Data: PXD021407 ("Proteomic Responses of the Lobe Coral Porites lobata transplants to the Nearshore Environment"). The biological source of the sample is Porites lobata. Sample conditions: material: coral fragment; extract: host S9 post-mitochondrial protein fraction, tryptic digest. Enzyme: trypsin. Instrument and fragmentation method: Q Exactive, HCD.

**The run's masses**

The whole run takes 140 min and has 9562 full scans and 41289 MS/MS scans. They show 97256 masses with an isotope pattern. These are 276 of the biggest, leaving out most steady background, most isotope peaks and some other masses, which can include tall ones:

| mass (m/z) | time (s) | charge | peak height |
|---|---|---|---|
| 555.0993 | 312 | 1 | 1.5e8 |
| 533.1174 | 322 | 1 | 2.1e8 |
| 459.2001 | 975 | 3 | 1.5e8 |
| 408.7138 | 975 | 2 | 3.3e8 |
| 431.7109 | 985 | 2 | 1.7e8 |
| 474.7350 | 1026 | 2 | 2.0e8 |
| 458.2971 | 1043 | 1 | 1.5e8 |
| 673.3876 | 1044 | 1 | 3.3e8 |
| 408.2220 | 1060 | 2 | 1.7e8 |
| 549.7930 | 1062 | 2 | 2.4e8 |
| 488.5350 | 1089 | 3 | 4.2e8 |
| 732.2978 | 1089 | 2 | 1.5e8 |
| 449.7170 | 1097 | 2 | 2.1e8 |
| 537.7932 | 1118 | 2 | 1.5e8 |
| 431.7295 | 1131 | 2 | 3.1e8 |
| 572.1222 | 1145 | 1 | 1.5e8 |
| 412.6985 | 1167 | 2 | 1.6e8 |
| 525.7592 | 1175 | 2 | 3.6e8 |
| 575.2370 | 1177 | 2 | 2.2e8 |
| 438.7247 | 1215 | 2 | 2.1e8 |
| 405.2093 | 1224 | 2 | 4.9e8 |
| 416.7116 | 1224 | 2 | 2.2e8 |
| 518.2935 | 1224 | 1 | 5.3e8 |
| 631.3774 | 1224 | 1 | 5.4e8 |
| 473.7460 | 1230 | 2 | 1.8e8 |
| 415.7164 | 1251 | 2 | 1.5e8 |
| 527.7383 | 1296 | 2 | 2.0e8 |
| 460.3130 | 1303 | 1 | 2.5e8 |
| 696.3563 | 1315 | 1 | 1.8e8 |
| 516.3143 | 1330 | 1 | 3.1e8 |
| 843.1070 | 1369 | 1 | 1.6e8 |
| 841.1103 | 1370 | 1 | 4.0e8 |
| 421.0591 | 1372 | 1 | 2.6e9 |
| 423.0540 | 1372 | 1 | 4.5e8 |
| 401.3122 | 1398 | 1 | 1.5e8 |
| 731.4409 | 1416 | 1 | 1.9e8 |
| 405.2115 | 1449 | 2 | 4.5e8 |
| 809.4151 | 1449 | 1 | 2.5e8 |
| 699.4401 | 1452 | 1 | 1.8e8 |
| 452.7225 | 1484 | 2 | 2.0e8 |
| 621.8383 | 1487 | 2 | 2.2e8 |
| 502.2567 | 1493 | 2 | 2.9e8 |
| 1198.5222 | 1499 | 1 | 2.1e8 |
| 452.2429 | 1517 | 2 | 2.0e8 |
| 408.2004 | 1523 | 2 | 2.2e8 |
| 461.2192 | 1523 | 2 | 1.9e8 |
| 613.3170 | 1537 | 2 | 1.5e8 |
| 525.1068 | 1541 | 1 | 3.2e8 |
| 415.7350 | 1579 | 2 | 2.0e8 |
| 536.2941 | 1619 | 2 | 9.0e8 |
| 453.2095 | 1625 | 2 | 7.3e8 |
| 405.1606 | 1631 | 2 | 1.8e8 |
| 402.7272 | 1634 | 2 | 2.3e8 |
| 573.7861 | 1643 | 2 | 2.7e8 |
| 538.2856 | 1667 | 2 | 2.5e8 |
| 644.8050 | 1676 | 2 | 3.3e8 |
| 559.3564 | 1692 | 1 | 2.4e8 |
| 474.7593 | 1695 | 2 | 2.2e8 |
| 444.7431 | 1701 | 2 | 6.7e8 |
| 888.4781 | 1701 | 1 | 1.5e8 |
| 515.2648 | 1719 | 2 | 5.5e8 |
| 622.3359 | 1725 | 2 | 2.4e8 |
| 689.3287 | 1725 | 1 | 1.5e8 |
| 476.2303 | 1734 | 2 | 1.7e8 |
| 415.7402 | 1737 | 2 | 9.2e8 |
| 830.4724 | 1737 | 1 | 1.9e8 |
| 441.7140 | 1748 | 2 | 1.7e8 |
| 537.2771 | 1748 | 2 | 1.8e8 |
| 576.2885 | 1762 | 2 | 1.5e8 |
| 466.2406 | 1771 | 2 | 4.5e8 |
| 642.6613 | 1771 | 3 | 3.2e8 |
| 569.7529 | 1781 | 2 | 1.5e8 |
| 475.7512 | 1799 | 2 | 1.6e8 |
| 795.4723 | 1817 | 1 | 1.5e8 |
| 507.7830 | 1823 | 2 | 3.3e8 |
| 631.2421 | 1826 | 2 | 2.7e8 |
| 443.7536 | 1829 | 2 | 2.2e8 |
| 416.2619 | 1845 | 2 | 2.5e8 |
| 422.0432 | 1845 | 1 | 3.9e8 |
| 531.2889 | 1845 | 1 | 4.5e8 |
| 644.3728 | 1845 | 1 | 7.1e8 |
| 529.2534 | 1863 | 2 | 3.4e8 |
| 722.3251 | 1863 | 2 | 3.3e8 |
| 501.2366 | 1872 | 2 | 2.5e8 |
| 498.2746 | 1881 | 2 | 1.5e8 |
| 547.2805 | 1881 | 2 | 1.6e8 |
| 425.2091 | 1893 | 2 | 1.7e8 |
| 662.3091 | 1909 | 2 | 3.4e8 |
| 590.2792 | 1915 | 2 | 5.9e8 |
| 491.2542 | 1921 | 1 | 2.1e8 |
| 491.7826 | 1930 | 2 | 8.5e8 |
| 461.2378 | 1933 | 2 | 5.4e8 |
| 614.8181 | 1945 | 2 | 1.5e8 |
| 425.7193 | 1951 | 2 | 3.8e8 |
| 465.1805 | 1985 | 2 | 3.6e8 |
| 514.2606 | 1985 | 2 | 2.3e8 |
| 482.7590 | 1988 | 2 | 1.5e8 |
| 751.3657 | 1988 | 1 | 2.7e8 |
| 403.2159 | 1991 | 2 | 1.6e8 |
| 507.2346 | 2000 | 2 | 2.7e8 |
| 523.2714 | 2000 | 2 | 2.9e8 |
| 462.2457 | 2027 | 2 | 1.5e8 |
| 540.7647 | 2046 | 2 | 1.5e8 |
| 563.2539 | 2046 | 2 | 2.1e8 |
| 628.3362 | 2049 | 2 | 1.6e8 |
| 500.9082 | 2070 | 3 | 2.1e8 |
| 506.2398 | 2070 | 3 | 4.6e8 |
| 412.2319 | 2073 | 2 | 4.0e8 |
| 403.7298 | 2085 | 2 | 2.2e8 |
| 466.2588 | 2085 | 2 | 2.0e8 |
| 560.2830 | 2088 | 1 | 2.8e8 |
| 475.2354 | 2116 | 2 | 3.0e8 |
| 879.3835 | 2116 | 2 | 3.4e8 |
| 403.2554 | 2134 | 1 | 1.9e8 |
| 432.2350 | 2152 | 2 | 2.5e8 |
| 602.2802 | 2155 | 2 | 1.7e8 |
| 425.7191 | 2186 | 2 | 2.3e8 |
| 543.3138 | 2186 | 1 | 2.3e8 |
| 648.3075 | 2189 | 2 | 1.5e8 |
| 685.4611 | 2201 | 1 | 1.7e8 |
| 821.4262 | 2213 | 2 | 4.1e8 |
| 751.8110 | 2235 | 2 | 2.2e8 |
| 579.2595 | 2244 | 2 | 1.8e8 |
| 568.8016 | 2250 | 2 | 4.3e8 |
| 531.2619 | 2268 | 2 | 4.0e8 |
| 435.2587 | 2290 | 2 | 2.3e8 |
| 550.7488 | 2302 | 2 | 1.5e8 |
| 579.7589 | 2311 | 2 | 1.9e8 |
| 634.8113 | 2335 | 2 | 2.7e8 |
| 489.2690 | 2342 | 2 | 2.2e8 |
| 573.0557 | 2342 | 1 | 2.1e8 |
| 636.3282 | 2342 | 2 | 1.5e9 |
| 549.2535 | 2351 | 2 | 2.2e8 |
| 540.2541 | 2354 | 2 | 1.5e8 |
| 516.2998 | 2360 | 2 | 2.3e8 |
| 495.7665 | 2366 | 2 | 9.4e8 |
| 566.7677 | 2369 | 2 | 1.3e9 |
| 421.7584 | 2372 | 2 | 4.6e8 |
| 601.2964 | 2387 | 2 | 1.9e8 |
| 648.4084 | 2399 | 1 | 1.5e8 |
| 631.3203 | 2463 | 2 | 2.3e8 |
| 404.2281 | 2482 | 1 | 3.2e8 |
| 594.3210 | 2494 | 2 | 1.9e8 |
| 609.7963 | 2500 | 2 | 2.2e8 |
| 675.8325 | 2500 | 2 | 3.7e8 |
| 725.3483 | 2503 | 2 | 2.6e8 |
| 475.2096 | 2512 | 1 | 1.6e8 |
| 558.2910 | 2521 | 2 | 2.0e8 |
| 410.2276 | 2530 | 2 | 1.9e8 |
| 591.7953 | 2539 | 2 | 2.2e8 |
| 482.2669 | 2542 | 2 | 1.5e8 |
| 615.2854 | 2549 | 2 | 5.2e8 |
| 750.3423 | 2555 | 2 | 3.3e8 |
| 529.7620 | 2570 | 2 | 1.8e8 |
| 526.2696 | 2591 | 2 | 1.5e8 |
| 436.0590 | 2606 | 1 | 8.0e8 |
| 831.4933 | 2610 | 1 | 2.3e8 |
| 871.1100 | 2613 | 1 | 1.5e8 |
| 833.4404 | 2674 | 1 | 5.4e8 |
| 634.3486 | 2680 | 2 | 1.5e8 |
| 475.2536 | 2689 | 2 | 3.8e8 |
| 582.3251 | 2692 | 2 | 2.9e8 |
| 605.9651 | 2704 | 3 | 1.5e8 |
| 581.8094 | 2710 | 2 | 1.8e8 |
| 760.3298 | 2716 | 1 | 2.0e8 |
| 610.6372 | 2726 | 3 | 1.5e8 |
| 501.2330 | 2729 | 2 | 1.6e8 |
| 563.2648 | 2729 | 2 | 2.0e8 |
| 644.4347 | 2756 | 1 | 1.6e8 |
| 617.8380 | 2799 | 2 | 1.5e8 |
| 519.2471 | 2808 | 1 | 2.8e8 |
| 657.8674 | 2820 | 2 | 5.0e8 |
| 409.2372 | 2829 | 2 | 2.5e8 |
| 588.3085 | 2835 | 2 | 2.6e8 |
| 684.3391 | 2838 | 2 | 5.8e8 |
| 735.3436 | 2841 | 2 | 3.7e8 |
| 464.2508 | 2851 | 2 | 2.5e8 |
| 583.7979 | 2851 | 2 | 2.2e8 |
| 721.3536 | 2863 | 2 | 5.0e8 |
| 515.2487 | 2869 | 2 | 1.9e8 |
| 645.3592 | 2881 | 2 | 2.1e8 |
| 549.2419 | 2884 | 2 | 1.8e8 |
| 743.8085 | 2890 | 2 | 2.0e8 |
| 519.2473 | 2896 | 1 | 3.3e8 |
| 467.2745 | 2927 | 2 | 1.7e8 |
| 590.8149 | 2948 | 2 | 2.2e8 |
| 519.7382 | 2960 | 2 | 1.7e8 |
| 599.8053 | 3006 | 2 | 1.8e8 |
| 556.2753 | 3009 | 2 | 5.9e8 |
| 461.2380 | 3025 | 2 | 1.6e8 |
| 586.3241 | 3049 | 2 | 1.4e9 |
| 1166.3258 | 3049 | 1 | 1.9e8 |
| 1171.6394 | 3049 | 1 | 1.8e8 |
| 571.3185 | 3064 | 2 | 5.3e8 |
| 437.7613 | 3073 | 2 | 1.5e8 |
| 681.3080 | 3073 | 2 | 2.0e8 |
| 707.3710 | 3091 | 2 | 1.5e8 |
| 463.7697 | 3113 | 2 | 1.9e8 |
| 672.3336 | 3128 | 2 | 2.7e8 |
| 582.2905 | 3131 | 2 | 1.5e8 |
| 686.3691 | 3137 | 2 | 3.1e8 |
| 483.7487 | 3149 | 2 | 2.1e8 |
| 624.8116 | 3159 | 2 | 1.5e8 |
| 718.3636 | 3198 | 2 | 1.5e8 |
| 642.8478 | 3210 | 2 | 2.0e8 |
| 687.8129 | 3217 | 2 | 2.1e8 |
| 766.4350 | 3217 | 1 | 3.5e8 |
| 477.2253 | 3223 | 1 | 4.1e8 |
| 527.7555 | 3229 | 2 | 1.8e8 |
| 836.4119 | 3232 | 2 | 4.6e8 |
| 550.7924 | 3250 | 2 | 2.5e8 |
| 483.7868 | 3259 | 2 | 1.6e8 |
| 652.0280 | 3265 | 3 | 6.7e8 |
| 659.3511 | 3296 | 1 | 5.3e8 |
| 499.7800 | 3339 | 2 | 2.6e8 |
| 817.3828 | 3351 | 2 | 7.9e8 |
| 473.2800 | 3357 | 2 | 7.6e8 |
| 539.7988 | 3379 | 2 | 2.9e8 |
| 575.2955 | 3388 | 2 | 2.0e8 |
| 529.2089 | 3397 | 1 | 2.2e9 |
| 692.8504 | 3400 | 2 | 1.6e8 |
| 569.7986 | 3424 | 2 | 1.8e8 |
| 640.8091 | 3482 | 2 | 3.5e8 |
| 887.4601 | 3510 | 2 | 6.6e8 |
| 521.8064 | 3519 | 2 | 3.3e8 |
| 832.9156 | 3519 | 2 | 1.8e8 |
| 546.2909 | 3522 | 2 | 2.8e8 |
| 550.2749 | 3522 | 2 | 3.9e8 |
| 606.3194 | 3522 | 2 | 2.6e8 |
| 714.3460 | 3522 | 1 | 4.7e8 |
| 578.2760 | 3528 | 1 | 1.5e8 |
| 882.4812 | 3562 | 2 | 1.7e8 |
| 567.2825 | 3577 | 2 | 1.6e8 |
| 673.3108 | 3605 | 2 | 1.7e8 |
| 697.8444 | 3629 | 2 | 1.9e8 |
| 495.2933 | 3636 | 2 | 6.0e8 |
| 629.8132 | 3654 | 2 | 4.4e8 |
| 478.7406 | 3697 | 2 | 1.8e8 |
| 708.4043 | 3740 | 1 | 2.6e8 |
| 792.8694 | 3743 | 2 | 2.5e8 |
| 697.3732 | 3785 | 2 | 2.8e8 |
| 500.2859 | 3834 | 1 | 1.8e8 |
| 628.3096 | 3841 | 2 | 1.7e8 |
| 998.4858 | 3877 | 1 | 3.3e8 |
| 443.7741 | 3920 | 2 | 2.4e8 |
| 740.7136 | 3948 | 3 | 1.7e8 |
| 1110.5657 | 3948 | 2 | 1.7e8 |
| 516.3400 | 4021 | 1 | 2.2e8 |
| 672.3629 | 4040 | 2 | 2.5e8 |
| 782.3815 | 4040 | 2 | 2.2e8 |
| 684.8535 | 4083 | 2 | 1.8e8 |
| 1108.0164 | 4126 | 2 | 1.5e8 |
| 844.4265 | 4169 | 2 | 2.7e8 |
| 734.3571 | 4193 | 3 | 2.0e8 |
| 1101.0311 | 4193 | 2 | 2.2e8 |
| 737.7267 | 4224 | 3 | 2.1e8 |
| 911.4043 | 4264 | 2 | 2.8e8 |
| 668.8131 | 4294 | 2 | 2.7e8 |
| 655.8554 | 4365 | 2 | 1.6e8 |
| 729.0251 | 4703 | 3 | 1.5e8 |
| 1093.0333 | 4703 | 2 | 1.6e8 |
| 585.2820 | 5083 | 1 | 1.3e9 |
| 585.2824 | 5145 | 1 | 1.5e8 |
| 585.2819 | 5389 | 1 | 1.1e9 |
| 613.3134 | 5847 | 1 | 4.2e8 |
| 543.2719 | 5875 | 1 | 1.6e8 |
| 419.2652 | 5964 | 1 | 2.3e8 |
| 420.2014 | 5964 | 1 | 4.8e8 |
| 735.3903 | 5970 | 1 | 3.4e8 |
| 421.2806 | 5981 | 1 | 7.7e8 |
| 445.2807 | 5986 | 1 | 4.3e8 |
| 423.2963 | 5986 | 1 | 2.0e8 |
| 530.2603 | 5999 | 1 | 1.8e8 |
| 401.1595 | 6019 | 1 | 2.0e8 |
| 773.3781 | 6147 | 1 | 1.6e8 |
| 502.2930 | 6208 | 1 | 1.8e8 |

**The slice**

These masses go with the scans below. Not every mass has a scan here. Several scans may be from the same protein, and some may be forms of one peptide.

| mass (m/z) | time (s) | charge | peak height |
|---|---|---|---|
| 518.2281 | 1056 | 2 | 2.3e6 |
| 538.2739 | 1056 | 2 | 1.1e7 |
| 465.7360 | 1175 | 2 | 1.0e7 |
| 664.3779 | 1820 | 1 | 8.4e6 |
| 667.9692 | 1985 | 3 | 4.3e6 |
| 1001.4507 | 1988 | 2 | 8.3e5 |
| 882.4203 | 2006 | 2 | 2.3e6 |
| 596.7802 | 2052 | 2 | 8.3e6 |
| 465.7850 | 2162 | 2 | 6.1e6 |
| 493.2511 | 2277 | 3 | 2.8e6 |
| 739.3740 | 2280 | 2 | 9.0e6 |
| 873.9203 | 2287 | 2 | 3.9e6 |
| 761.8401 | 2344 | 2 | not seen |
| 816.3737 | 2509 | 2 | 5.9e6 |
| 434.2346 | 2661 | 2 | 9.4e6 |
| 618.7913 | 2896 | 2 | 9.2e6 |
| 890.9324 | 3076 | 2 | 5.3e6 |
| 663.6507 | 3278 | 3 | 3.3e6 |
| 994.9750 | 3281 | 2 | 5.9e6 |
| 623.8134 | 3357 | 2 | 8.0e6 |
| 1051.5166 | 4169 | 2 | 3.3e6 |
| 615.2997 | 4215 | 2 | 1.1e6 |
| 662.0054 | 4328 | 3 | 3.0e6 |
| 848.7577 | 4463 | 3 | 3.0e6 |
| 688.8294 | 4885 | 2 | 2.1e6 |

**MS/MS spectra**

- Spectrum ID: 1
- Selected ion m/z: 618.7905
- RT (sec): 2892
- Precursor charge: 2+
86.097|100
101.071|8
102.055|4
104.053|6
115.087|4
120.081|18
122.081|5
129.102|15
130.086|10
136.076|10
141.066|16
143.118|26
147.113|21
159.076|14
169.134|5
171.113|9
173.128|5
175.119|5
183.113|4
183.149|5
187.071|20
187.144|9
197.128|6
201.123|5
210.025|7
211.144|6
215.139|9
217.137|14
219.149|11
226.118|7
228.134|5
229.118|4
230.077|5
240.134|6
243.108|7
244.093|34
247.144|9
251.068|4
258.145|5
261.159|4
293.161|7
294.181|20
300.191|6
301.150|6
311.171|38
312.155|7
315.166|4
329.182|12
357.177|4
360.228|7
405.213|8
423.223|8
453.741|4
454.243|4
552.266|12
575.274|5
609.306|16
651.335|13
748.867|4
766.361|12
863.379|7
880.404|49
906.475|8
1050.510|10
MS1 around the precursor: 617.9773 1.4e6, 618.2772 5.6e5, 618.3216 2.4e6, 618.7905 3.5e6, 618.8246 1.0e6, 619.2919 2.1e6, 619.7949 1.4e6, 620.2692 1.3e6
Annotation: {"147.113": "y1", "294.181": "y2", "423.223": "y3", "552.266": "y4", "651.335": "y5", "766.361": "y6", "880.404": "y7", "1050.510": "y9", "187.071": "b2", "244.093": "b3", "357.177": "b4", "129.102": "y1-H2O", "130.086": "y1-NH3", "405.213": "y3-H2O", "863.379": "y7-NH3", "159.076": "a2", "329.182": "a4", "143.118": "internal-GI-CO", "171.113": "internal-GI", "201.123": "internal-VE-CO", "228.134": "internal-IN", "229.118": "internal-VE", "230.077": "internal-ND", "86.097": "imm. L/I", "102.055": "imm. E", "120.081": "imm. F"}
Peptide: ADGINDVEEFK [0.99]

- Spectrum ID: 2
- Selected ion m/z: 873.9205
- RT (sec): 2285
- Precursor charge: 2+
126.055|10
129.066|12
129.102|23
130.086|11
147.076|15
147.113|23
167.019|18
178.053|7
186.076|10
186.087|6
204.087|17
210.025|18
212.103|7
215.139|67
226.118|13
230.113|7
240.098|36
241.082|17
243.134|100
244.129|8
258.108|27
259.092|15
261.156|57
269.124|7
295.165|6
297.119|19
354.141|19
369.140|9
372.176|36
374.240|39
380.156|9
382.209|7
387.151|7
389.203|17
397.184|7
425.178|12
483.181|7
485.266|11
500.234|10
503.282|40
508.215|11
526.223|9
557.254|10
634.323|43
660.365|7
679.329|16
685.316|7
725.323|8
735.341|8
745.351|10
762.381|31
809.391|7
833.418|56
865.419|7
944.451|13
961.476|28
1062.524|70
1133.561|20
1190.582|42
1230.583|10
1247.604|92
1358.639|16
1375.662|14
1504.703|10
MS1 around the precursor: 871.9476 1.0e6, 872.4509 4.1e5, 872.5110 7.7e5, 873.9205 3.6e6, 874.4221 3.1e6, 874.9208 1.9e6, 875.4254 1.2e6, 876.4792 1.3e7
Annotation: {"147.113": "y1", "261.156": "y2", "374.240": "y3", "503.282": "y4", "634.323": "y5", "762.381": "y6", "833.418": "y7", "961.476": "y8", "1062.524": "y9", "1133.561": "y10", "1190.582": "y11", "1247.604": "y12", "1375.662": "y13", "1504.703": "y14", "243.134": "b2", "372.176": "b3", "500.234": "b4", "557.254": "b5", "685.316": "b7", "129.102": "y1-H2O", "130.086": "y1-NH3", "244.129": "y2-NH3", "485.266": "y4-H2O", "745.351": "y6-NH3", "944.451": "y8-NH3", "1230.583": "y12-NH3", "1358.639": "y13-NH3", "679.329": "y13-H2O++", "215.139": "a2", "129.066": "internal-GA", "186.087": "internal-QG", "212.103": "internal-TQ-H2O", "230.113": "internal-TQ", "240.098": "internal-EQ-H2O", "241.082": "internal-EE-H2O", "258.108": "internal-EQ", "259.092": "internal-EE", "369.140": "internal-EEQ-H2O", "387.151": "internal-EEQ"}
Peptide: LEEQGGATQAQMELNK [0.99]

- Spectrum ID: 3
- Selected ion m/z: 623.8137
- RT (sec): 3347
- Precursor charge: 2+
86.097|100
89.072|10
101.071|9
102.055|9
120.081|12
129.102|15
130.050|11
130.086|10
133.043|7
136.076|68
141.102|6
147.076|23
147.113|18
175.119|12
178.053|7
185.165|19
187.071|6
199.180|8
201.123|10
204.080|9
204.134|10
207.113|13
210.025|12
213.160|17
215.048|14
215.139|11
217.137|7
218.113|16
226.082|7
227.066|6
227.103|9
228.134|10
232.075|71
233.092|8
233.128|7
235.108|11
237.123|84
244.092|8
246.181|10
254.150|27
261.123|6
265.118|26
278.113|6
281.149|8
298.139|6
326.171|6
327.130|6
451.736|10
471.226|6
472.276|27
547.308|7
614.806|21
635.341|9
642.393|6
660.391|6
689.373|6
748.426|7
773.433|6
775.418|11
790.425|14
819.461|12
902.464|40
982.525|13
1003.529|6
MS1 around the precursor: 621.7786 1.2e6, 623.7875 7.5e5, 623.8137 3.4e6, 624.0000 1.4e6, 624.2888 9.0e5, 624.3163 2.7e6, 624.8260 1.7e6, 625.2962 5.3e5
Annotation: {"147.113": "y1", "547.308": "y5", "660.391": "y6", "775.418": "y7", "1003.529": "y9", "244.092": "b2", "129.102": "y1-H2O", "130.086": "y1-NH3", "226.082": "b2-H2O", "227.066": "b2-NH3", "101.071": "a1", "614.806": "p-H2O++", "86.097": "imm. L/I", "102.055": "imm. E"}
Peptide: QDVEDLESALK [0.98]

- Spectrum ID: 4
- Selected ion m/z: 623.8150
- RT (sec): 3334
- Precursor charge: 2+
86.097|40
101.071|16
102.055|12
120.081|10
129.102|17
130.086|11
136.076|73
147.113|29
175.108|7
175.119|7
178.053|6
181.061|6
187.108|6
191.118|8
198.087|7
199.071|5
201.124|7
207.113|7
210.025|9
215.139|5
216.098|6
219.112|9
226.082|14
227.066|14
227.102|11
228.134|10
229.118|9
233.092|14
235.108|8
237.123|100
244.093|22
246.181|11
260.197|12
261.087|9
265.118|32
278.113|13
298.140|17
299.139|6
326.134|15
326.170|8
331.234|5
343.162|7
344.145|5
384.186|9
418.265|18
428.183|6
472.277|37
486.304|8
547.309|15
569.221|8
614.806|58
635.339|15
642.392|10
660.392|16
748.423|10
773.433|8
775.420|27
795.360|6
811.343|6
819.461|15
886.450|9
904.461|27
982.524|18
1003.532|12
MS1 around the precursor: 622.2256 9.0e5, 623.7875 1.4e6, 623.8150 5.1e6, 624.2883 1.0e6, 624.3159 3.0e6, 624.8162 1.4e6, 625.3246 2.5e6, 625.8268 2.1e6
The same precursor as scan 3 and at about the same time. Shared peaks include scan 3's b2, y1, y5, y6, y7 and y9.
Annotation: {"147.113": "y1", "260.197": "y2", "331.234": "y3", "418.265": "y4", "547.309": "y5", "660.392": "y6", "775.420": "y7", "904.461": "y8", "1003.532": "y9", "244.093": "b2", "343.162": "b3", "129.102": "y1-H2O", "130.086": "y1-NH3", "886.450": "y8-H2O", "226.082": "b2-H2O", "227.066": "b2-NH3", "326.134": "b3-NH3", "569.221": "b5-H2O", "811.343": "b7-H2O", "101.071": "a1", "216.098": "a2", "614.806": "p-H2O++", "201.124": "internal-VE-CO", "229.118": "internal-VE", "344.145": "internal-DVE", "86.097": "imm. L/I", "102.055": "imm. E"}
Peptide: QDVEDLESALK [0.99]

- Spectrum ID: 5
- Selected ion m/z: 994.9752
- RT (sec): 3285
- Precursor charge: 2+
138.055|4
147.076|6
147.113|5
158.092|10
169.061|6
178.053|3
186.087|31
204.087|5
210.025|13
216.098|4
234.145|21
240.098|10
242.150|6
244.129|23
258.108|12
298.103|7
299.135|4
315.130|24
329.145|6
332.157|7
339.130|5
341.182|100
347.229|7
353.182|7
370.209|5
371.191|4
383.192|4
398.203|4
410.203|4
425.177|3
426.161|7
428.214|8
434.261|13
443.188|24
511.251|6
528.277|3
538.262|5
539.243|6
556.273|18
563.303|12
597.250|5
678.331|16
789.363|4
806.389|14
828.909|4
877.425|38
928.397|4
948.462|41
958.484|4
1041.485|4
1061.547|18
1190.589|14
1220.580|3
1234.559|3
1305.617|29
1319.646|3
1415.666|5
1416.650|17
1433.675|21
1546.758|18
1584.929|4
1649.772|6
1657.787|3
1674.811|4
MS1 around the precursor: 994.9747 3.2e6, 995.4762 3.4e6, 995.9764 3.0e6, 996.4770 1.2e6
Annotation: {"147.113": "y1", "234.145": "y2", "347.229": "y3", "434.261": "y4", "563.303": "y5", "678.331": "y6", "806.389": "y7", "877.425": "y8", "948.462": "y9", "1061.547": "y10", "1190.589": "y11", "1305.617": "y12", "1433.675": "y13", "1546.758": "y14", "1674.811": "y15", "186.087": "b2", "315.130": "b3", "443.188": "b4", "556.273": "b5", "928.397": "b8", "1041.485": "b9", "789.363": "y7-NH3", "1415.666": "y13-H2O", "1416.650": "y13-NH3", "1657.787": "y15-NH3", "828.909": "y15-H2O++", "169.061": "b2-NH3", "298.103": "b3-NH3", "425.177": "b4-H2O", "426.161": "b4-NH3", "538.262": "b5-H2O", "539.243": "b5-NH3", "158.092": "a2", "528.277": "a5", "240.098": "internal-EQ-H2O", "242.150": "internal-QL", "258.108": "internal-EQ", "329.145": "internal-AEQ", "353.182": "internal-EQL-H2O", "370.209": "internal-QLQ", "371.191": "internal-EQL"}
Peptide: NAEQLQDELAAQDESISK [0.99]

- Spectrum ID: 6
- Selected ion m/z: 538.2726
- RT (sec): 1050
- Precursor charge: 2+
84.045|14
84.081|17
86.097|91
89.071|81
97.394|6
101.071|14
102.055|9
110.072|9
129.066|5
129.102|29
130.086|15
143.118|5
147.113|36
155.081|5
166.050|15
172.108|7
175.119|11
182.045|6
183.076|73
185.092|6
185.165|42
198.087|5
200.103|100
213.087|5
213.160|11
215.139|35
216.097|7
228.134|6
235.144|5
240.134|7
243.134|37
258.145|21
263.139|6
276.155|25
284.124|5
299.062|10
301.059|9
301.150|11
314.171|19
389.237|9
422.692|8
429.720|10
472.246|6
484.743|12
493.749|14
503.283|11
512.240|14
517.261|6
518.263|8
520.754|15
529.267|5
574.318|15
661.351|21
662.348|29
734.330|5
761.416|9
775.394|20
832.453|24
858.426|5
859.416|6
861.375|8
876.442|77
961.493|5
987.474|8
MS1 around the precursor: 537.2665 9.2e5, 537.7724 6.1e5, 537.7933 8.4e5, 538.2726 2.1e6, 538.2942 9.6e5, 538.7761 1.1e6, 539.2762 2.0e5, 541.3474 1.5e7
Annotation: {"147.113": "y1", "276.155": "y2", "389.237": "y3", "503.283": "y4", "574.318": "y5", "661.351": "y6", "775.394": "y7", "876.442": "y8", "200.103": "b2", "301.150": "b3", "129.102": "y1-H2O", "130.086": "y1-NH3", "258.145": "y2-H2O", "858.426": "y8-H2O", "859.416": "y8-NH3", "429.720": "y8-H2O++", "987.474": "y9-NH3", "493.749": "y9-H2O++", "183.076": "b2-NH3", "284.124": "b3-NH3", "172.108": "a2", "529.267": "p-H2O++", "198.087": "internal-TN-H2O", "215.139": "internal-LE-CO", "216.097": "internal-TN", "228.134": "internal-NL", "243.134": "internal-LE", "84.045": "imm. E-H2O", "84.081": "imm. K-NH3", "86.097": "imm. L/I", "101.071": "imm. Q", "102.055": "imm. E"}
Peptide: AQTNSANLEK [0.99]

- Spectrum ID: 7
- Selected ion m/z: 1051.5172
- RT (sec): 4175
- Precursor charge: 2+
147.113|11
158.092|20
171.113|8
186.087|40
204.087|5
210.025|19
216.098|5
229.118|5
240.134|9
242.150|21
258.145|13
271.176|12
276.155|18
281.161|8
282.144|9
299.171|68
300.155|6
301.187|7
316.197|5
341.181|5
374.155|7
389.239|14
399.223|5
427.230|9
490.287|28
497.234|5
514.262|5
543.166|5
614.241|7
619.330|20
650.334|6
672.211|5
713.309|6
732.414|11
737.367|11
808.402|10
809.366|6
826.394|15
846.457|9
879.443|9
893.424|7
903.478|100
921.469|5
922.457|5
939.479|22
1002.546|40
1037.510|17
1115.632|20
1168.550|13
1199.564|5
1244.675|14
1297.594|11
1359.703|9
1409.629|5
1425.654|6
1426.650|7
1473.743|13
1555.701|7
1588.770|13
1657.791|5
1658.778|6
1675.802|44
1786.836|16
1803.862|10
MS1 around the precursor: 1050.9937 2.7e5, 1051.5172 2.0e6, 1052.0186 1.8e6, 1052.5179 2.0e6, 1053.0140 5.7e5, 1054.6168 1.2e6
Annotation: {"147.113": "y1", "276.155": "y2", "389.239": "y3", "490.287": "y4", "619.330": "y5", "732.414": "y6", "846.457": "y7", "903.478": "y8", "1002.546": "y9", "1115.632": "y10", "1244.675": "y11", "1359.703": "y12", "1473.743": "y13", "1588.770": "y14", "1675.802": "y15", "1803.862": "y16", "186.087": "b2", "299.171": "b3", "427.230": "b4", "514.262": "b5", "1199.564": "b11", "258.145": "y2-H2O", "1657.791": "y15-H2O", "1658.778": "y15-NH3", "1786.836": "y16-NH3", "893.424": "y16-H2O++", "281.161": "b3-H2O", "282.144": "b3-NH3", "497.234": "b5-NH3", "158.092": "a2", "271.176": "a3", "216.098": "internal-QS", "242.150": "internal-LQ", "399.223": "internal-ELVG"}
Peptide: NALQSDNDELVGNLETLEK [0.99]

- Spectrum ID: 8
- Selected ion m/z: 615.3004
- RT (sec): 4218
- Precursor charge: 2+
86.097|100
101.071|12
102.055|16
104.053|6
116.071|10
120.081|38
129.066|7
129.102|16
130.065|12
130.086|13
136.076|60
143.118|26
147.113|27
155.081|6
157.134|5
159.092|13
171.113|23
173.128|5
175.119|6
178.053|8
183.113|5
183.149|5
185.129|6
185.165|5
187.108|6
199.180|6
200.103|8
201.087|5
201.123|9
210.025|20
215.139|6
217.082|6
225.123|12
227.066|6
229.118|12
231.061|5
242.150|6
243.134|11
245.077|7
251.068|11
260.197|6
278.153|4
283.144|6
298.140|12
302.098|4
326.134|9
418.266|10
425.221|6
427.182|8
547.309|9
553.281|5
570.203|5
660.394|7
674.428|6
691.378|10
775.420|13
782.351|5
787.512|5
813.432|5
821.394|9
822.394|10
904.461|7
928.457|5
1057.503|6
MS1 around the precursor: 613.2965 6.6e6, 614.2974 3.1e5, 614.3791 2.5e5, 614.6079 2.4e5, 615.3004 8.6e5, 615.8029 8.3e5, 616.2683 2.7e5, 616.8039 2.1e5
Relative to scan 3, the neutral mass is about 17.03 Da lighter. Shared peaks include that scan's y1, y5, y6 and y7. Moved by the same mass: scan 3's b2 to 227.066.
Annotation: {"147.113": "y1", "260.197": "y2", "418.266": "y4", "547.309": "y5", "660.394": "y6", "775.420": "y7", "904.461": "y8", "227.066": "b2", "326.134": "b3", "570.203": "b5", "129.102": "y1-H2O", "130.086": "y1-NH3", "298.140": "a3", "86.097": "imm. L/I", "101.071": "imm. Q", "102.055": "imm. E"}
Peptide: (pyro)-QDVEDLESALK [0.99]

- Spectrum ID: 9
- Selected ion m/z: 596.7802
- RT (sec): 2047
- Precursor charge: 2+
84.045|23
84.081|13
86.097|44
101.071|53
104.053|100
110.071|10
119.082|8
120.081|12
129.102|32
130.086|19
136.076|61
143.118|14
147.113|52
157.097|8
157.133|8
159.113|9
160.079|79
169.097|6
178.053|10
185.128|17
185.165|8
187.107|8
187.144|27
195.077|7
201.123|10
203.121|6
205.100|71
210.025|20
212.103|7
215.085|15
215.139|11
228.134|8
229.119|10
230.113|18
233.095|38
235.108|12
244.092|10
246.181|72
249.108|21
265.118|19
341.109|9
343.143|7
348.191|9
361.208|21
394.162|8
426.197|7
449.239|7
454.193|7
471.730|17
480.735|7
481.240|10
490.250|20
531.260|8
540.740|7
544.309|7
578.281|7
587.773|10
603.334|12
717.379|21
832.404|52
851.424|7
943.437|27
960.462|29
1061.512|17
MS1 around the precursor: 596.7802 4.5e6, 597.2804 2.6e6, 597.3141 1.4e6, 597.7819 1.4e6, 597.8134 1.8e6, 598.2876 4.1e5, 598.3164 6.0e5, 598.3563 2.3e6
Annotation: {"147.113": "y1", "246.181": "y2", "361.208": "y3", "490.250": "y4", "603.334": "y5", "717.379": "y6", "832.404": "y7", "960.462": "y8", "480.735": "y8++", "1061.512": "y9", "531.260": "y9++", "233.095": "b2", "129.102": "y1-H2O", "130.086": "y1-NH3", "943.437": "y8-NH3", "471.730": "y8-H2O++", "215.085": "b2-H2O", "343.143": "b3-H2O", "205.100": "a2", "587.773": "p-H2O++", "212.103": "internal-TQ-H2O", "228.134": "internal-NL", "230.113": "internal-TQ", "244.092": "internal-QD", "84.045": "imm. E-H2O", "84.081": "imm. K-NH3", "86.097": "imm. L/I", "101.071": "imm. Q", "104.053": "imm. M"}
Peptide: MTQDNLEDVK [0.99]

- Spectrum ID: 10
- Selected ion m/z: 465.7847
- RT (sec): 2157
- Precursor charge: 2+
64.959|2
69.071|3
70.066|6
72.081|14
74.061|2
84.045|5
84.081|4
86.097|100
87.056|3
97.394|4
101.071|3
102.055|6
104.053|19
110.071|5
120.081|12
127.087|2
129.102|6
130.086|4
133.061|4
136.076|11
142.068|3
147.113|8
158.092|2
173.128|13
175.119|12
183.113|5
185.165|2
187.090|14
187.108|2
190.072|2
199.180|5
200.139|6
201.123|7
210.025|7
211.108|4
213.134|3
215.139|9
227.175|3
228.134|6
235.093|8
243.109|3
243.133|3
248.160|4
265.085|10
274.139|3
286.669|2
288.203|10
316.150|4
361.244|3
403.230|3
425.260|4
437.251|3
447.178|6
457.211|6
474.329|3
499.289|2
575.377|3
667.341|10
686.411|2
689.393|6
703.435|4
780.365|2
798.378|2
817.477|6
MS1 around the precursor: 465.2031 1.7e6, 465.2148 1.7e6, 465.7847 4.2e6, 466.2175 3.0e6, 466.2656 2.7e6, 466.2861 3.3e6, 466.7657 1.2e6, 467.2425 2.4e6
Annotation: {"147.113": "y1", "248.160": "y2", "361.244": "y3", "474.329": "y4", "575.377": "y5", "703.435": "y6", "817.477": "y7", "228.134": "b2", "129.102": "y1-H2O", "130.086": "y1-NH3", "686.411": "y6-NH3", "211.108": "b2-NH3", "200.139": "a2", "74.061": "imm. T", "84.045": "imm. Q-NH3", "84.081": "imm. K-NH3", "86.097": "imm. L/I", "87.056": "imm. N", "101.071": "imm. Q"}
Peptide: INQTLLTK [0.99]

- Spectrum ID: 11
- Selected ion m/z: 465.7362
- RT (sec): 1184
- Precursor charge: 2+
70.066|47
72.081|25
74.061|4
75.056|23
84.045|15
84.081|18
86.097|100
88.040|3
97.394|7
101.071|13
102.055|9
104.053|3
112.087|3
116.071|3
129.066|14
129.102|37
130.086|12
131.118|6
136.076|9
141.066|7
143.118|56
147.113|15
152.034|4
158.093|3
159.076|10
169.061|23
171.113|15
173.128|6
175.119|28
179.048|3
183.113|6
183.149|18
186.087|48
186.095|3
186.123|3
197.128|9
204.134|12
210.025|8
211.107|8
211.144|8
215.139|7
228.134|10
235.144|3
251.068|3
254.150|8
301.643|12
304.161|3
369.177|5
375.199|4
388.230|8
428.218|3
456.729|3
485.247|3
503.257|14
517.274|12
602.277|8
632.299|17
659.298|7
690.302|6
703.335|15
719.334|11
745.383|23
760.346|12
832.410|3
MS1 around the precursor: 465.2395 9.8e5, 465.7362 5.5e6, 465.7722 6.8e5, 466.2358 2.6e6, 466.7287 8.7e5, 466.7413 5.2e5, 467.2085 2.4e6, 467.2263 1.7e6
Annotation: {"175.119": "y1", "304.161": "y2", "375.199": "y3", "503.257": "y4", "632.299": "y5", "745.383": "y6", "186.087": "b2", "428.218": "b4", "485.247": "y4-H2O", "169.061": "b2-NH3", "158.093": "a2", "456.729": "p-H2O++", "84.045": "imm. E-H2O", "86.097": "imm. L/I", "101.071": "imm. Q", "102.055": "imm. E", "112.087": "imm. R-NH3"}
Peptide: GQLEQAER [0.90]

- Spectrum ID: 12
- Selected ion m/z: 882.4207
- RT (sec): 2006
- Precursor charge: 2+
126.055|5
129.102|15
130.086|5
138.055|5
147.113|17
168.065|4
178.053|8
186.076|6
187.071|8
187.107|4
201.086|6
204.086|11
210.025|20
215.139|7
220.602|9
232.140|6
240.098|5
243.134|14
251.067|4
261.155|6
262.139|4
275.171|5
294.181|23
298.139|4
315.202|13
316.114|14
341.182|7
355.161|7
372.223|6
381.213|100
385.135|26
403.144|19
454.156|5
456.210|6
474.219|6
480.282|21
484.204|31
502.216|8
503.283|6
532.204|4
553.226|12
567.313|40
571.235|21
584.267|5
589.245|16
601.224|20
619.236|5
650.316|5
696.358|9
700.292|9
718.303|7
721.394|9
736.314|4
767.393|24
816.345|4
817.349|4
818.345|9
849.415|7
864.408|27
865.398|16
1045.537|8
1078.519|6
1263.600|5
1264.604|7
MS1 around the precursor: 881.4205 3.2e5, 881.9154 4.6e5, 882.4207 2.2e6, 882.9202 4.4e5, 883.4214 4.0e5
Annotation: {"147.113": "y1", "261.155": "y2", "503.283": "y4", "650.316": "y5", "849.415": "y7", "1078.519": "y9", "1263.600": "y12", "243.134": "b2", "129.102": "y1-H2O", "130.086": "y1-NH3", "215.139": "a2", "1264.604": "y12 iso1"}
Peptide: LEEQGGATQAQM(ox)ELNK with an M+1 precursor [0.90]

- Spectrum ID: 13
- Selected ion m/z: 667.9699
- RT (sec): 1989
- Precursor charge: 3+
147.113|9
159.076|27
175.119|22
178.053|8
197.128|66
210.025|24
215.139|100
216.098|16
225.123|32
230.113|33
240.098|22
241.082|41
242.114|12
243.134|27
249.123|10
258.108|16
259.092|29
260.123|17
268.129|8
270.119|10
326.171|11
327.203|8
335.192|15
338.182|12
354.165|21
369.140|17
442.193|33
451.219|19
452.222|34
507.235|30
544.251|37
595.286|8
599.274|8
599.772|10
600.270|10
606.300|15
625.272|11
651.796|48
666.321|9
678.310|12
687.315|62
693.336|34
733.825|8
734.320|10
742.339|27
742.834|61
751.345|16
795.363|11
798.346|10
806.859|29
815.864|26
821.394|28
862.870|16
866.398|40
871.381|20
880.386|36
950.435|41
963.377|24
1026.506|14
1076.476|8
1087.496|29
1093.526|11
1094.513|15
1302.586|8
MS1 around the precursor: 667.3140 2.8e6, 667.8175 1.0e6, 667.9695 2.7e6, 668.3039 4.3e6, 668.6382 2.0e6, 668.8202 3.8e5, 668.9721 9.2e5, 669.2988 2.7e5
Annotation: {"175.119": "y1", "507.235": "y4", "606.300": "y5", "693.336": "y6", "821.394": "y7", "950.435": "y8", "1087.496": "y9", "544.251": "y9++", "1302.586": "y11", "651.796": "y11++", "687.315": "y12++", "751.345": "y13++", "815.864": "y14++", "880.386": "y15++", "243.134": "b2", "599.274": "y10-H2O++", "599.772": "y10-NH3++", "678.310": "y12-H2O++", "742.339": "y13-H2O++", "742.834": "y13-NH3++", "806.859": "y14-H2O++", "871.381": "y15-H2O++", "225.123": "b2-H2O", "354.165": "b3-H2O", "215.139": "a2", "159.076": "internal-AS", "216.098": "internal-SQ", "230.113": "internal-EQ-CO", "240.098": "internal-EQ-H2O", "241.082": "internal-EE-H2O", "258.108": "internal-EQ", "259.092": "internal-EE", "600.270": "y10-NH3++ iso1"}
Peptide: ELEEQASQHEQSVNSMR [0.99]
Likely interfering peptide: GGQNIAEAQEYR [z=2] - y2 338.182, y4 595.286, y5 666.321, y6 795.363, y7 866.398, y9 1093.526

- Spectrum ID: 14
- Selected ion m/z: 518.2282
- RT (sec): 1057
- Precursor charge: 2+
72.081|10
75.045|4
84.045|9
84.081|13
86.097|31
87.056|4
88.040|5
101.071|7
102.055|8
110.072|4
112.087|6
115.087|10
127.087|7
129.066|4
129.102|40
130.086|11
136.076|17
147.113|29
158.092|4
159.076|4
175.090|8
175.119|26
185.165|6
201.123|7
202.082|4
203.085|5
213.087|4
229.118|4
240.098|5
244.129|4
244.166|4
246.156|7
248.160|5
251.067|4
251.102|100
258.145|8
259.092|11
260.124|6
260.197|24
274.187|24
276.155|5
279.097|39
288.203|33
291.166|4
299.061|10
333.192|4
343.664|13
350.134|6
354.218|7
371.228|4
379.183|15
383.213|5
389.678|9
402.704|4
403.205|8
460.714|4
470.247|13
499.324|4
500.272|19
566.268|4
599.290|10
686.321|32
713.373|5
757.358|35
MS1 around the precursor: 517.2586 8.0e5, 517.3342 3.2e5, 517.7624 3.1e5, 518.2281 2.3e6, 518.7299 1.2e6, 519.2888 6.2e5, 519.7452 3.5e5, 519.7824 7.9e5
Annotation: {"175.119": "y1", "246.156": "y2", "383.213": "y3", "470.247": "y4", "599.290": "y5", "686.321": "y6", "343.664": "y6++", "757.358": "y7", "379.183": "y7++", "460.714": "y8++", "279.097": "b2", "350.134": "b3", "158.092": "y1-NH3", "88.040": "a1", "251.102": "a2", "159.076": "internal-AS", "84.045": "imm. E-H2O", "102.055": "imm. E", "110.072": "imm. H", "112.087": "imm. R-NH3", "136.076": "imm. Y"}
Peptide: DYASESHAR [0.99]

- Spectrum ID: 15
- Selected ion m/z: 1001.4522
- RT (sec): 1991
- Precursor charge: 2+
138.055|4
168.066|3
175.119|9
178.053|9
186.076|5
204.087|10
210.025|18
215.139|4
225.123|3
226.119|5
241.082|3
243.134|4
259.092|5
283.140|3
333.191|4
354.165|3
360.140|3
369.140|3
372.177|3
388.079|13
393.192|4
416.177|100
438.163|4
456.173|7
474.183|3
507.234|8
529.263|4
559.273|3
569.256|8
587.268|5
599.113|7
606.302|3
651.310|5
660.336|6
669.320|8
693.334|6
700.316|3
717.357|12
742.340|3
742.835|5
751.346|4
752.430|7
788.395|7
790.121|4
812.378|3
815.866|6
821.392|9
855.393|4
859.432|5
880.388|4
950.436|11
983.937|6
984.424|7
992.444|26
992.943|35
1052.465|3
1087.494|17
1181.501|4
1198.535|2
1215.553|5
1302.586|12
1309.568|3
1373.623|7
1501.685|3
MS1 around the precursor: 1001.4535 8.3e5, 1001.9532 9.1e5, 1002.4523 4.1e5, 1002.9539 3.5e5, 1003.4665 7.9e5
Same neutral mass as scan 13, in a different charge state and at about the same time. Shared peaks include scan 13's y6, y7, y8, y9, y11, y13++, y14++ and y15++.
Annotation: {"175.119": "y1", "393.192": "y3", "507.234": "y4", "606.302": "y5", "693.334": "y6", "821.392": "y7", "950.436": "y8", "1087.494": "y9", "1215.553": "y10", "1302.586": "y11", "1373.623": "y12", "1501.685": "y13", "751.346": "y13++", "815.866": "y14++", "880.388": "y15++", "243.134": "b2", "372.177": "b3", "700.316": "b6", "1052.465": "b9", "1181.501": "b10", "1309.568": "b11", "1198.535": "y10-NH3", "742.340": "y13-H2O++", "742.835": "y13-NH3++", "225.123": "b2-H2O", "354.165": "b3-H2O", "215.139": "a2", "992.444": "p-H2O++", "992.943": "p-NH3++", "241.082": "internal-EE-H2O", "259.092": "internal-EE", "416.177": "internal-EQAS"}
Peptide: ELEEQASQHEQSVNSMR [0.99]

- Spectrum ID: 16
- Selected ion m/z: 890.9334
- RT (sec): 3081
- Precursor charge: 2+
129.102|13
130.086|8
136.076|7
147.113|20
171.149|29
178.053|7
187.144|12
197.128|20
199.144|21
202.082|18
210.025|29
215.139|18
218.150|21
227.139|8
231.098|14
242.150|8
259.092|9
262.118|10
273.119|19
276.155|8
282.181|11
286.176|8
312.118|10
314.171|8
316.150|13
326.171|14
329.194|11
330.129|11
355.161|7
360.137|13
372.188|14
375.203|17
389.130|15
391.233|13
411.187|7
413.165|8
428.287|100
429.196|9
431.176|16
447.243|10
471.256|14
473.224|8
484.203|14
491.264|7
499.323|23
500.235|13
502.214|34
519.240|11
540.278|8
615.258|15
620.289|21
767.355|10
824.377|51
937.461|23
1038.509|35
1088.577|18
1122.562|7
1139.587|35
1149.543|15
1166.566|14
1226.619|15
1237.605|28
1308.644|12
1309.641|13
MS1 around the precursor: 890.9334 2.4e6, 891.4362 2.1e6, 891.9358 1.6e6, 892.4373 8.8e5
Annotation: {"147.113": "y1", "276.155": "y2", "519.240": "y4", "620.289": "y5", "767.355": "y6", "824.377": "y7", "937.461": "y8", "1038.509": "y9", "1166.566": "y10", "1237.605": "y11", "1308.644": "y12", "215.139": "b2", "473.224": "b4", "129.102": "y1-H2O", "130.086": "y1-NH3", "502.214": "y4-NH3", "1149.543": "y10-NH3", "197.128": "b2-H2O", "326.171": "b3-H2O", "187.144": "a2", "312.118": "internal-EEA-H2O", "330.129": "internal-EEA", "360.137": "internal-TEE", "372.188": "internal-AAQT", "431.176": "internal-TEEA", "1309.641": "y12 iso1"}
Peptide: ITEEAAQTLGFTNEEK [0.99]

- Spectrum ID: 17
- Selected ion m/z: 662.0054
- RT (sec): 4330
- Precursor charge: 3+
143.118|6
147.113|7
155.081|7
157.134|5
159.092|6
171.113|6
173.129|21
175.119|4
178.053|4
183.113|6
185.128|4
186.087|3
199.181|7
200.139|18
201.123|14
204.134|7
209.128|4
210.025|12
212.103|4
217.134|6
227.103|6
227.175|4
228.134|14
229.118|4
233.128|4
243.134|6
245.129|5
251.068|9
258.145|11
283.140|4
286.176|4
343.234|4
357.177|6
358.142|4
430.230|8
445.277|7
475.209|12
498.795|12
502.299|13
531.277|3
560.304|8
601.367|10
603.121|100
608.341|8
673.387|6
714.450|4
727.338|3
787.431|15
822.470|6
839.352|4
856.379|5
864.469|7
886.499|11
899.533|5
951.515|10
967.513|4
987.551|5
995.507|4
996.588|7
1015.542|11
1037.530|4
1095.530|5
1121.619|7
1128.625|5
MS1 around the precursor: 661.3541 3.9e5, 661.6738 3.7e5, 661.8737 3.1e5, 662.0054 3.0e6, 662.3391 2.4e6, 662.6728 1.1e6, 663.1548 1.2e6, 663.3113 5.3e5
Annotation: {"147.113": "y1", "445.277": "y4", "560.304": "y5", "673.387": "y6", "787.431": "y7", "886.499": "y8", "1015.542": "y9", "1128.625": "y10", "228.134": "b2", "357.177": "b3", "727.338": "b7", "856.379": "b8", "839.352": "b8-NH3", "200.139": "a2"}
Peptide: NLEAANNELEVNLDNALK [0.99]

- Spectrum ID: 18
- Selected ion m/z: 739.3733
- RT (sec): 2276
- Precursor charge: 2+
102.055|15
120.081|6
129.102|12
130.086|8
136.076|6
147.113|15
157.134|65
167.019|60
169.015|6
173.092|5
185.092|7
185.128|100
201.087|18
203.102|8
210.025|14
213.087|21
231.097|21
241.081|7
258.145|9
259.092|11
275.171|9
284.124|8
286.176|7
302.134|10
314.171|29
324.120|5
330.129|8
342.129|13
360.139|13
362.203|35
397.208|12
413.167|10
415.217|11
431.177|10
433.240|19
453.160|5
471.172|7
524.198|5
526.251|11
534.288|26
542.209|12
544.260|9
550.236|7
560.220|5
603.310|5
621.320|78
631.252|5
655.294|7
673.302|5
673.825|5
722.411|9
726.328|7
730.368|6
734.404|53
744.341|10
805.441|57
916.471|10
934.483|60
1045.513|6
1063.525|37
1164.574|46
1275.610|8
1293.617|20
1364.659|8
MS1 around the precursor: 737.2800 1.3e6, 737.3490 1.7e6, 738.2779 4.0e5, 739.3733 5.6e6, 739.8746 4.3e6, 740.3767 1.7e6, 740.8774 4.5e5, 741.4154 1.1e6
Annotation: {"147.113": "y1", "275.171": "y2", "362.203": "y3", "433.240": "y4", "534.288": "y5", "621.320": "y6", "734.404": "y7", "805.441": "y8", "934.483": "y9", "1063.525": "y10", "1164.574": "y11", "1293.617": "y12", "1364.659": "y13", "185.128": "b2", "314.171": "b3", "415.217": "b4", "544.260": "b5", "673.302": "b6", "744.341": "b7", "1045.513": "b10", "129.102": "y1-H2O", "130.086": "y1-NH3", "258.145": "y2-NH3", "603.310": "y6-H2O", "916.471": "y9-H2O", "1275.610": "y12-H2O", "673.825": "y13-H2O++", "397.208": "b4-H2O", "526.251": "b5-H2O", "655.294": "b6-H2O", "726.328": "b7-H2O", "157.134": "a2", "286.176": "a3", "730.368": "p-H2O++", "173.092": "internal-TA", "201.087": "internal-AE", "203.102": "internal-ET-CO", "213.087": "internal-ET-H2O", "231.097": "internal-ET", "241.081": "internal-EE-H2O", "259.092": "internal-EE", "284.124": "internal-AET-H2O", "302.134": "internal-AET", "330.129": "internal-EEA", "342.129": "internal-ETE-H2O", "360.139": "internal-ETE", "431.177": "internal-AETE", "102.055": "imm. E"}
Peptide: LAETEEALSTASQK [0.99]

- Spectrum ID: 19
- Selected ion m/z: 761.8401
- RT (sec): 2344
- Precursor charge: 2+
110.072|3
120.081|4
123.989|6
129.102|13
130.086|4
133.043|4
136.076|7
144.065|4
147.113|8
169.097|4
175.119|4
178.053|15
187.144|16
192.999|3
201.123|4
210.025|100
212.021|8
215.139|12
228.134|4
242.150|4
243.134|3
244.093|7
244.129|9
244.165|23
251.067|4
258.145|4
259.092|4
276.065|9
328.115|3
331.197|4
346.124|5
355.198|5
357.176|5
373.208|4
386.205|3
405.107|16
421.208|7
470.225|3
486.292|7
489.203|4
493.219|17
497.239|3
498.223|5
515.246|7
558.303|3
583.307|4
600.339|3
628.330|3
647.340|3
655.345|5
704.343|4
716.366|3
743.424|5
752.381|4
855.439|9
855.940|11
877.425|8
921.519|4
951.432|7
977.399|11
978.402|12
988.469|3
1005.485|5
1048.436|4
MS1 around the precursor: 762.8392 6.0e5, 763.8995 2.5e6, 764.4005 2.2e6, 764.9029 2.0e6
Annotation: {"147.113": "y1", "647.340": "y6", "877.425": "y8", "1005.485": "y9", "276.065": "b2", "405.107": "b3", "129.102": "y1-H2O", "130.086": "y1-NH3", "258.145": "y2-NH3", "133.043": "a1"}
Peptide: C(cam)DELQTEVDSAQK [0.90]

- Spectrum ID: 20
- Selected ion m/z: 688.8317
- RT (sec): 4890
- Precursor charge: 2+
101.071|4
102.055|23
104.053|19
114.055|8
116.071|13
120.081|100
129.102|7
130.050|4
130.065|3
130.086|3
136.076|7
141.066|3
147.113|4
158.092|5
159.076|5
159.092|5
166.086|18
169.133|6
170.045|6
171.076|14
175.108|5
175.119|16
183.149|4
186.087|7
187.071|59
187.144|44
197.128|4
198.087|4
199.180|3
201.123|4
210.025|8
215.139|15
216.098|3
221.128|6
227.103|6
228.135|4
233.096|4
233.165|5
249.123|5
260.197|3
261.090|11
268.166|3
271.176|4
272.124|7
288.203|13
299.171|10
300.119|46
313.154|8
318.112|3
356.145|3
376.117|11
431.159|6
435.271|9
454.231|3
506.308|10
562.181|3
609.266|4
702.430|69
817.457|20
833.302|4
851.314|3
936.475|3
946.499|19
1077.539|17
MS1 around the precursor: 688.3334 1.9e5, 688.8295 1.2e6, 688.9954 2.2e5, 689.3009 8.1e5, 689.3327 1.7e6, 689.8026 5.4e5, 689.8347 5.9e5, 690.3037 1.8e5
Annotation: {"175.119": "y1", "288.203": "y2", "435.271": "y3", "506.308": "y4", "702.430": "y6", "817.457": "y7", "946.499": "y8", "1077.539": "y9", "114.055": "b1", "171.076": "b2", "300.119": "b3", "431.159": "b4", "158.092": "y1-NH3", "271.176": "y2-NH3", "272.124": "a3", "159.076": "internal-GE-CO", "169.133": "internal-PV-CO", "187.071": "internal-GE", "197.128": "internal-PV", "233.096": "internal-EM-CO", "261.090": "internal-EM", "268.166": "internal-PVA", "318.112": "internal-GEM", "376.117": "internal-MED", "102.055": "imm. E", "104.053": "imm. M", "120.081": "imm. F"}
Peptide: (ac)-AGEMEDPVAFLR [0.99]

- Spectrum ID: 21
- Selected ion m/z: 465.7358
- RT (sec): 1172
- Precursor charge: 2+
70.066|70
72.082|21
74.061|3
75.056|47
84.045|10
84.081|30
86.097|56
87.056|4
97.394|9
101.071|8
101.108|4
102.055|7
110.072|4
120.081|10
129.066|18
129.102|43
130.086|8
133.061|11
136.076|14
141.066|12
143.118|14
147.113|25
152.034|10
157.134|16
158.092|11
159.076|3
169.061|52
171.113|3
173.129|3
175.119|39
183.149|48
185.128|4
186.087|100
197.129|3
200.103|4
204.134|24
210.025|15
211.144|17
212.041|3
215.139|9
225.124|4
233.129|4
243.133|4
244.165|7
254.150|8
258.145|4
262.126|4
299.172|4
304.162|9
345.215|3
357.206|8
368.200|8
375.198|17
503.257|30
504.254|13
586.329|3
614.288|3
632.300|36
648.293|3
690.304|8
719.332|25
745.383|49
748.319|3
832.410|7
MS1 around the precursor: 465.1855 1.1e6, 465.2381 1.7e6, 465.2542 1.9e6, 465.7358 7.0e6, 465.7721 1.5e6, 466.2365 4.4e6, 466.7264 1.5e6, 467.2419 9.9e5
Same precursor as scan 11 and at about the same time. Shared peaks include that scan's b2, y1, y2, y3, y4, y5 and y6.
Annotation: {"175.119": "y1", "304.162": "y2", "375.198": "y3", "503.257": "y4", "632.300": "y5", "745.383": "y6", "186.087": "b2", "299.172": "b3", "614.288": "y5-H2O", "169.061": "b2-NH3", "158.092": "a2", "84.045": "imm. E-H2O", "86.097": "imm. L/I", "101.071": "imm. Q", "102.055": "imm. E"}
Peptide: GQLEQAER [0.95]

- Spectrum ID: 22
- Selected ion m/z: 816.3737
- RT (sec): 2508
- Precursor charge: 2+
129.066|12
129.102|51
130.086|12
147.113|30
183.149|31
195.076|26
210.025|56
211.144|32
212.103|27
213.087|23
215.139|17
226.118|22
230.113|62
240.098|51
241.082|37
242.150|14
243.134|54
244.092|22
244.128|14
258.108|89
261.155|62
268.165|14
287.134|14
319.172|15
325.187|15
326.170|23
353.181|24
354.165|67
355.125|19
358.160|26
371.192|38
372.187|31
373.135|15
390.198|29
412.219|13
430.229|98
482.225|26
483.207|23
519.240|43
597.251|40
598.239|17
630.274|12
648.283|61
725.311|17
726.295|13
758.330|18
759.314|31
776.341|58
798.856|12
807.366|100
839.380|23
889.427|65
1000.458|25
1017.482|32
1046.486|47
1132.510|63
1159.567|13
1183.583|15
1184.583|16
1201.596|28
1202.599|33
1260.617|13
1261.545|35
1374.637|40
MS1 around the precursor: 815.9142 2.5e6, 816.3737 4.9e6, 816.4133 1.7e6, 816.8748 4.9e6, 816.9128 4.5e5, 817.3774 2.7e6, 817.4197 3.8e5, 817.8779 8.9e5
Annotation: {"147.113": "y1", "261.155": "y2", "390.198": "y3", "519.240": "y4", "648.283": "y5", "776.341": "y6", "889.427": "y7", "1017.482": "y8", "1132.510": "y9", "1261.545": "y10", "1374.637": "y11", "258.108": "b2", "371.192": "b3", "129.102": "y1-H2O", "130.086": "y1-NH3", "244.128": "y2-NH3", "372.187": "y3-H2O", "630.274": "y5-H2O", "758.330": "y6-H2O", "759.314": "y6-NH3", "1000.458": "y8-NH3", "240.098": "b2-H2O", "241.082": "b2-NH3", "353.181": "b3-H2O", "354.165": "b3-NH3", "482.225": "b4-H2O", "483.207": "b4-NH3", "597.251": "b5-H2O", "598.239": "b5-NH3", "725.311": "b6-H2O", "726.295": "b6-NH3", "839.380": "b7-NH3", "230.113": "a2", "807.366": "p-H2O++", "215.139": "internal-EL-CO", "242.150": "internal-QL", "243.134": "internal-EL", "244.092": "internal-DQ", "355.125": "internal-EDQ-H2O", "358.160": "internal-LED", "373.135": "internal-EDQ"}
Peptide: QELEDQLQEEENK [0.99]
Likely interfering peptide: GGGSLTLGQEQDAVGSR [z=2] - y3 319.172, y10 1046.486, y11 1159.567, y12 1260.617

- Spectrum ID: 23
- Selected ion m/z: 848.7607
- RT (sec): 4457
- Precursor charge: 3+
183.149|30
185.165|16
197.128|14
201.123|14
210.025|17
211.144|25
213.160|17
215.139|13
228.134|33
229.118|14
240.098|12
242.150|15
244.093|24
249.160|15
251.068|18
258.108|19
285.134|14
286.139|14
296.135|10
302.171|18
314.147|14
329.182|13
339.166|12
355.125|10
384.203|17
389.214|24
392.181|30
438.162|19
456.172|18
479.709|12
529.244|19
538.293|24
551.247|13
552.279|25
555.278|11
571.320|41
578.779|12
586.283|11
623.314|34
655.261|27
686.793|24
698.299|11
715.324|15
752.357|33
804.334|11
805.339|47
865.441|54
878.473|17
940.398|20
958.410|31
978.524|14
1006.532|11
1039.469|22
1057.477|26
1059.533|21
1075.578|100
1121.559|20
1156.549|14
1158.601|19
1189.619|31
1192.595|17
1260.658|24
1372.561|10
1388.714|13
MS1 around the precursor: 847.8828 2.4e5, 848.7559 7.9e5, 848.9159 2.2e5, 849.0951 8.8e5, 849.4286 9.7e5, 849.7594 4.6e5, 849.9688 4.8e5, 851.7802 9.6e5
Annotation: {"389.214": "y4", "552.279": "y5", "623.314": "y6", "752.357": "y7", "865.441": "y8", "978.524": "y9", "1075.578": "y10", "538.293": "y10++", "1189.619": "y11", "1260.658": "y12", "1388.714": "y13", "258.108": "b2", "586.283": "b6", "715.324": "b7", "958.410": "b9", "1057.477": "b10", "1156.549": "b11", "201.123": "y2-NH3", "240.098": "b2-H2O", "355.125": "b4-NH3", "456.172": "b5-NH3", "698.299": "b7-NH3", "940.398": "b9-H2O", "1039.469": "b10-H2O", "183.149": "internal-PI-CO", "197.128": "internal-TL-H2O", "211.144": "internal-PI", "215.139": "internal-TL", "228.134": "internal-QV", "244.093": "internal-DQ", "314.147": "internal-QAN", "329.182": "internal-GGTL"}
Peptide: QEGGTLEDQVVQANPILEAYGNAK [0.99]

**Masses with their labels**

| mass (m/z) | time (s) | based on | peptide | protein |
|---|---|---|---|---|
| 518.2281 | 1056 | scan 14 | DYASESHAR | Myosin heavy chain (A0ABN8PK59) |
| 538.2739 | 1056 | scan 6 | AQTNSANLEK | Myosin heavy chain (A0ABN8PK59) |
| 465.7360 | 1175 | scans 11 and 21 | GQLEQAER | Myosin heavy chain (A0ABN8PK59) |
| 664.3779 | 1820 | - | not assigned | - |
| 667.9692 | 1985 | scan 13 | ELEEQASQHEQSVNSMR | Myosin heavy chain (A0ABN8PK59) |
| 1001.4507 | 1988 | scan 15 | ELEEQASQHEQSVNSMR | Myosin heavy chain (A0ABN8PK59) |
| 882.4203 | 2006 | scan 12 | LEEQGGATQAQM(ox)ELNK with an M+1 precursor | Myosin heavy chain (A0ABN8PK59) |
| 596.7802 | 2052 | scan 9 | MTQDNLEDVK | Myosin heavy chain (A0ABN8PK59) |
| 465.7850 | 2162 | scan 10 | INQTLLTK | Myosin heavy chain (A0ABN8PK59) |
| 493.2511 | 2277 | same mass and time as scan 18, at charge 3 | LAETEEALSTASQK | Myosin heavy chain (A0ABN8PK59) |
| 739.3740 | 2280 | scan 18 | LAETEEALSTASQK | Myosin heavy chain (A0ABN8PK59) |
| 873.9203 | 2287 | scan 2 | LEEQGGATQAQMELNK | Myosin heavy chain (A0ABN8PK59) |
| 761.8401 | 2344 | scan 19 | C(cam)DELQTEVDSAQK | Myosin heavy chain (A0ABN8PK59) |
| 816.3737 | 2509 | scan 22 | QELEDQLQEEENK | Myosin heavy chain (A0ABN8PK59) |
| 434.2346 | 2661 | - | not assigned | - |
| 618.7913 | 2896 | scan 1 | ADGINDVEEFK | Myosin heavy chain (A0ABN8PK59) |
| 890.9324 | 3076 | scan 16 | ITEEAAQTLGFTNEEK | Myosin heavy chain (A0ABN8PK59) |
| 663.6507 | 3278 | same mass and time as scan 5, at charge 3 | NAEQLQDELAAQDESISK | Myosin heavy chain (A0ABN8PK59) |
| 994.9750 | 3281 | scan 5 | NAEQLQDELAAQDESISK | Myosin heavy chain (A0ABN8PK59) |
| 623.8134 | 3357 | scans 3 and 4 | QDVEDLESALK | Myosin heavy chain (A0ABN8PK59) |
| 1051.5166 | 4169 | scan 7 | NALQSDNDELVGNLETLEK | Myosin heavy chain (A0ABN8PK59) |
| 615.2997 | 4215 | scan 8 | (pyro)-QDVEDLESALK | Myosin heavy chain (A0ABN8PK59) |
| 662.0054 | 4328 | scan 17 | NLEAANNELEVNLDNALK | Myosin heavy chain (A0ABN8PK59) |
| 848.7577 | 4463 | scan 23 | QEGGTLEDQVVQANPILEAYGNAK | Myosin heavy chain (A0ABN8PK59) |
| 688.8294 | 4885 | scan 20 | (ac)-AGEMEDPVAFLR | Myosin heavy chain (A0ABN8PK59) |

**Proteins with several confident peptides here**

- Scans 1, 2, 3, 4, 5, 6, 7, 8, 9, 10, 11, 12, 13, 14, 15, 16, 17, 18, 19, 20, 21, 22 and 23: 18 peptides of Myosin heavy chain (PLOB_00043464, A0ABN8PK59). These scans cover residues 2-13, 205-228, 315-341, 438-445, 619-627, 940-950, 962-979, 992-1004, 1049-1058, 1138-1153, 1165-1181, 1210-1228, 1385-1398, 1423-1432, 1448-1460, 1605-1622 and 1678-1685 of its 1969 residues.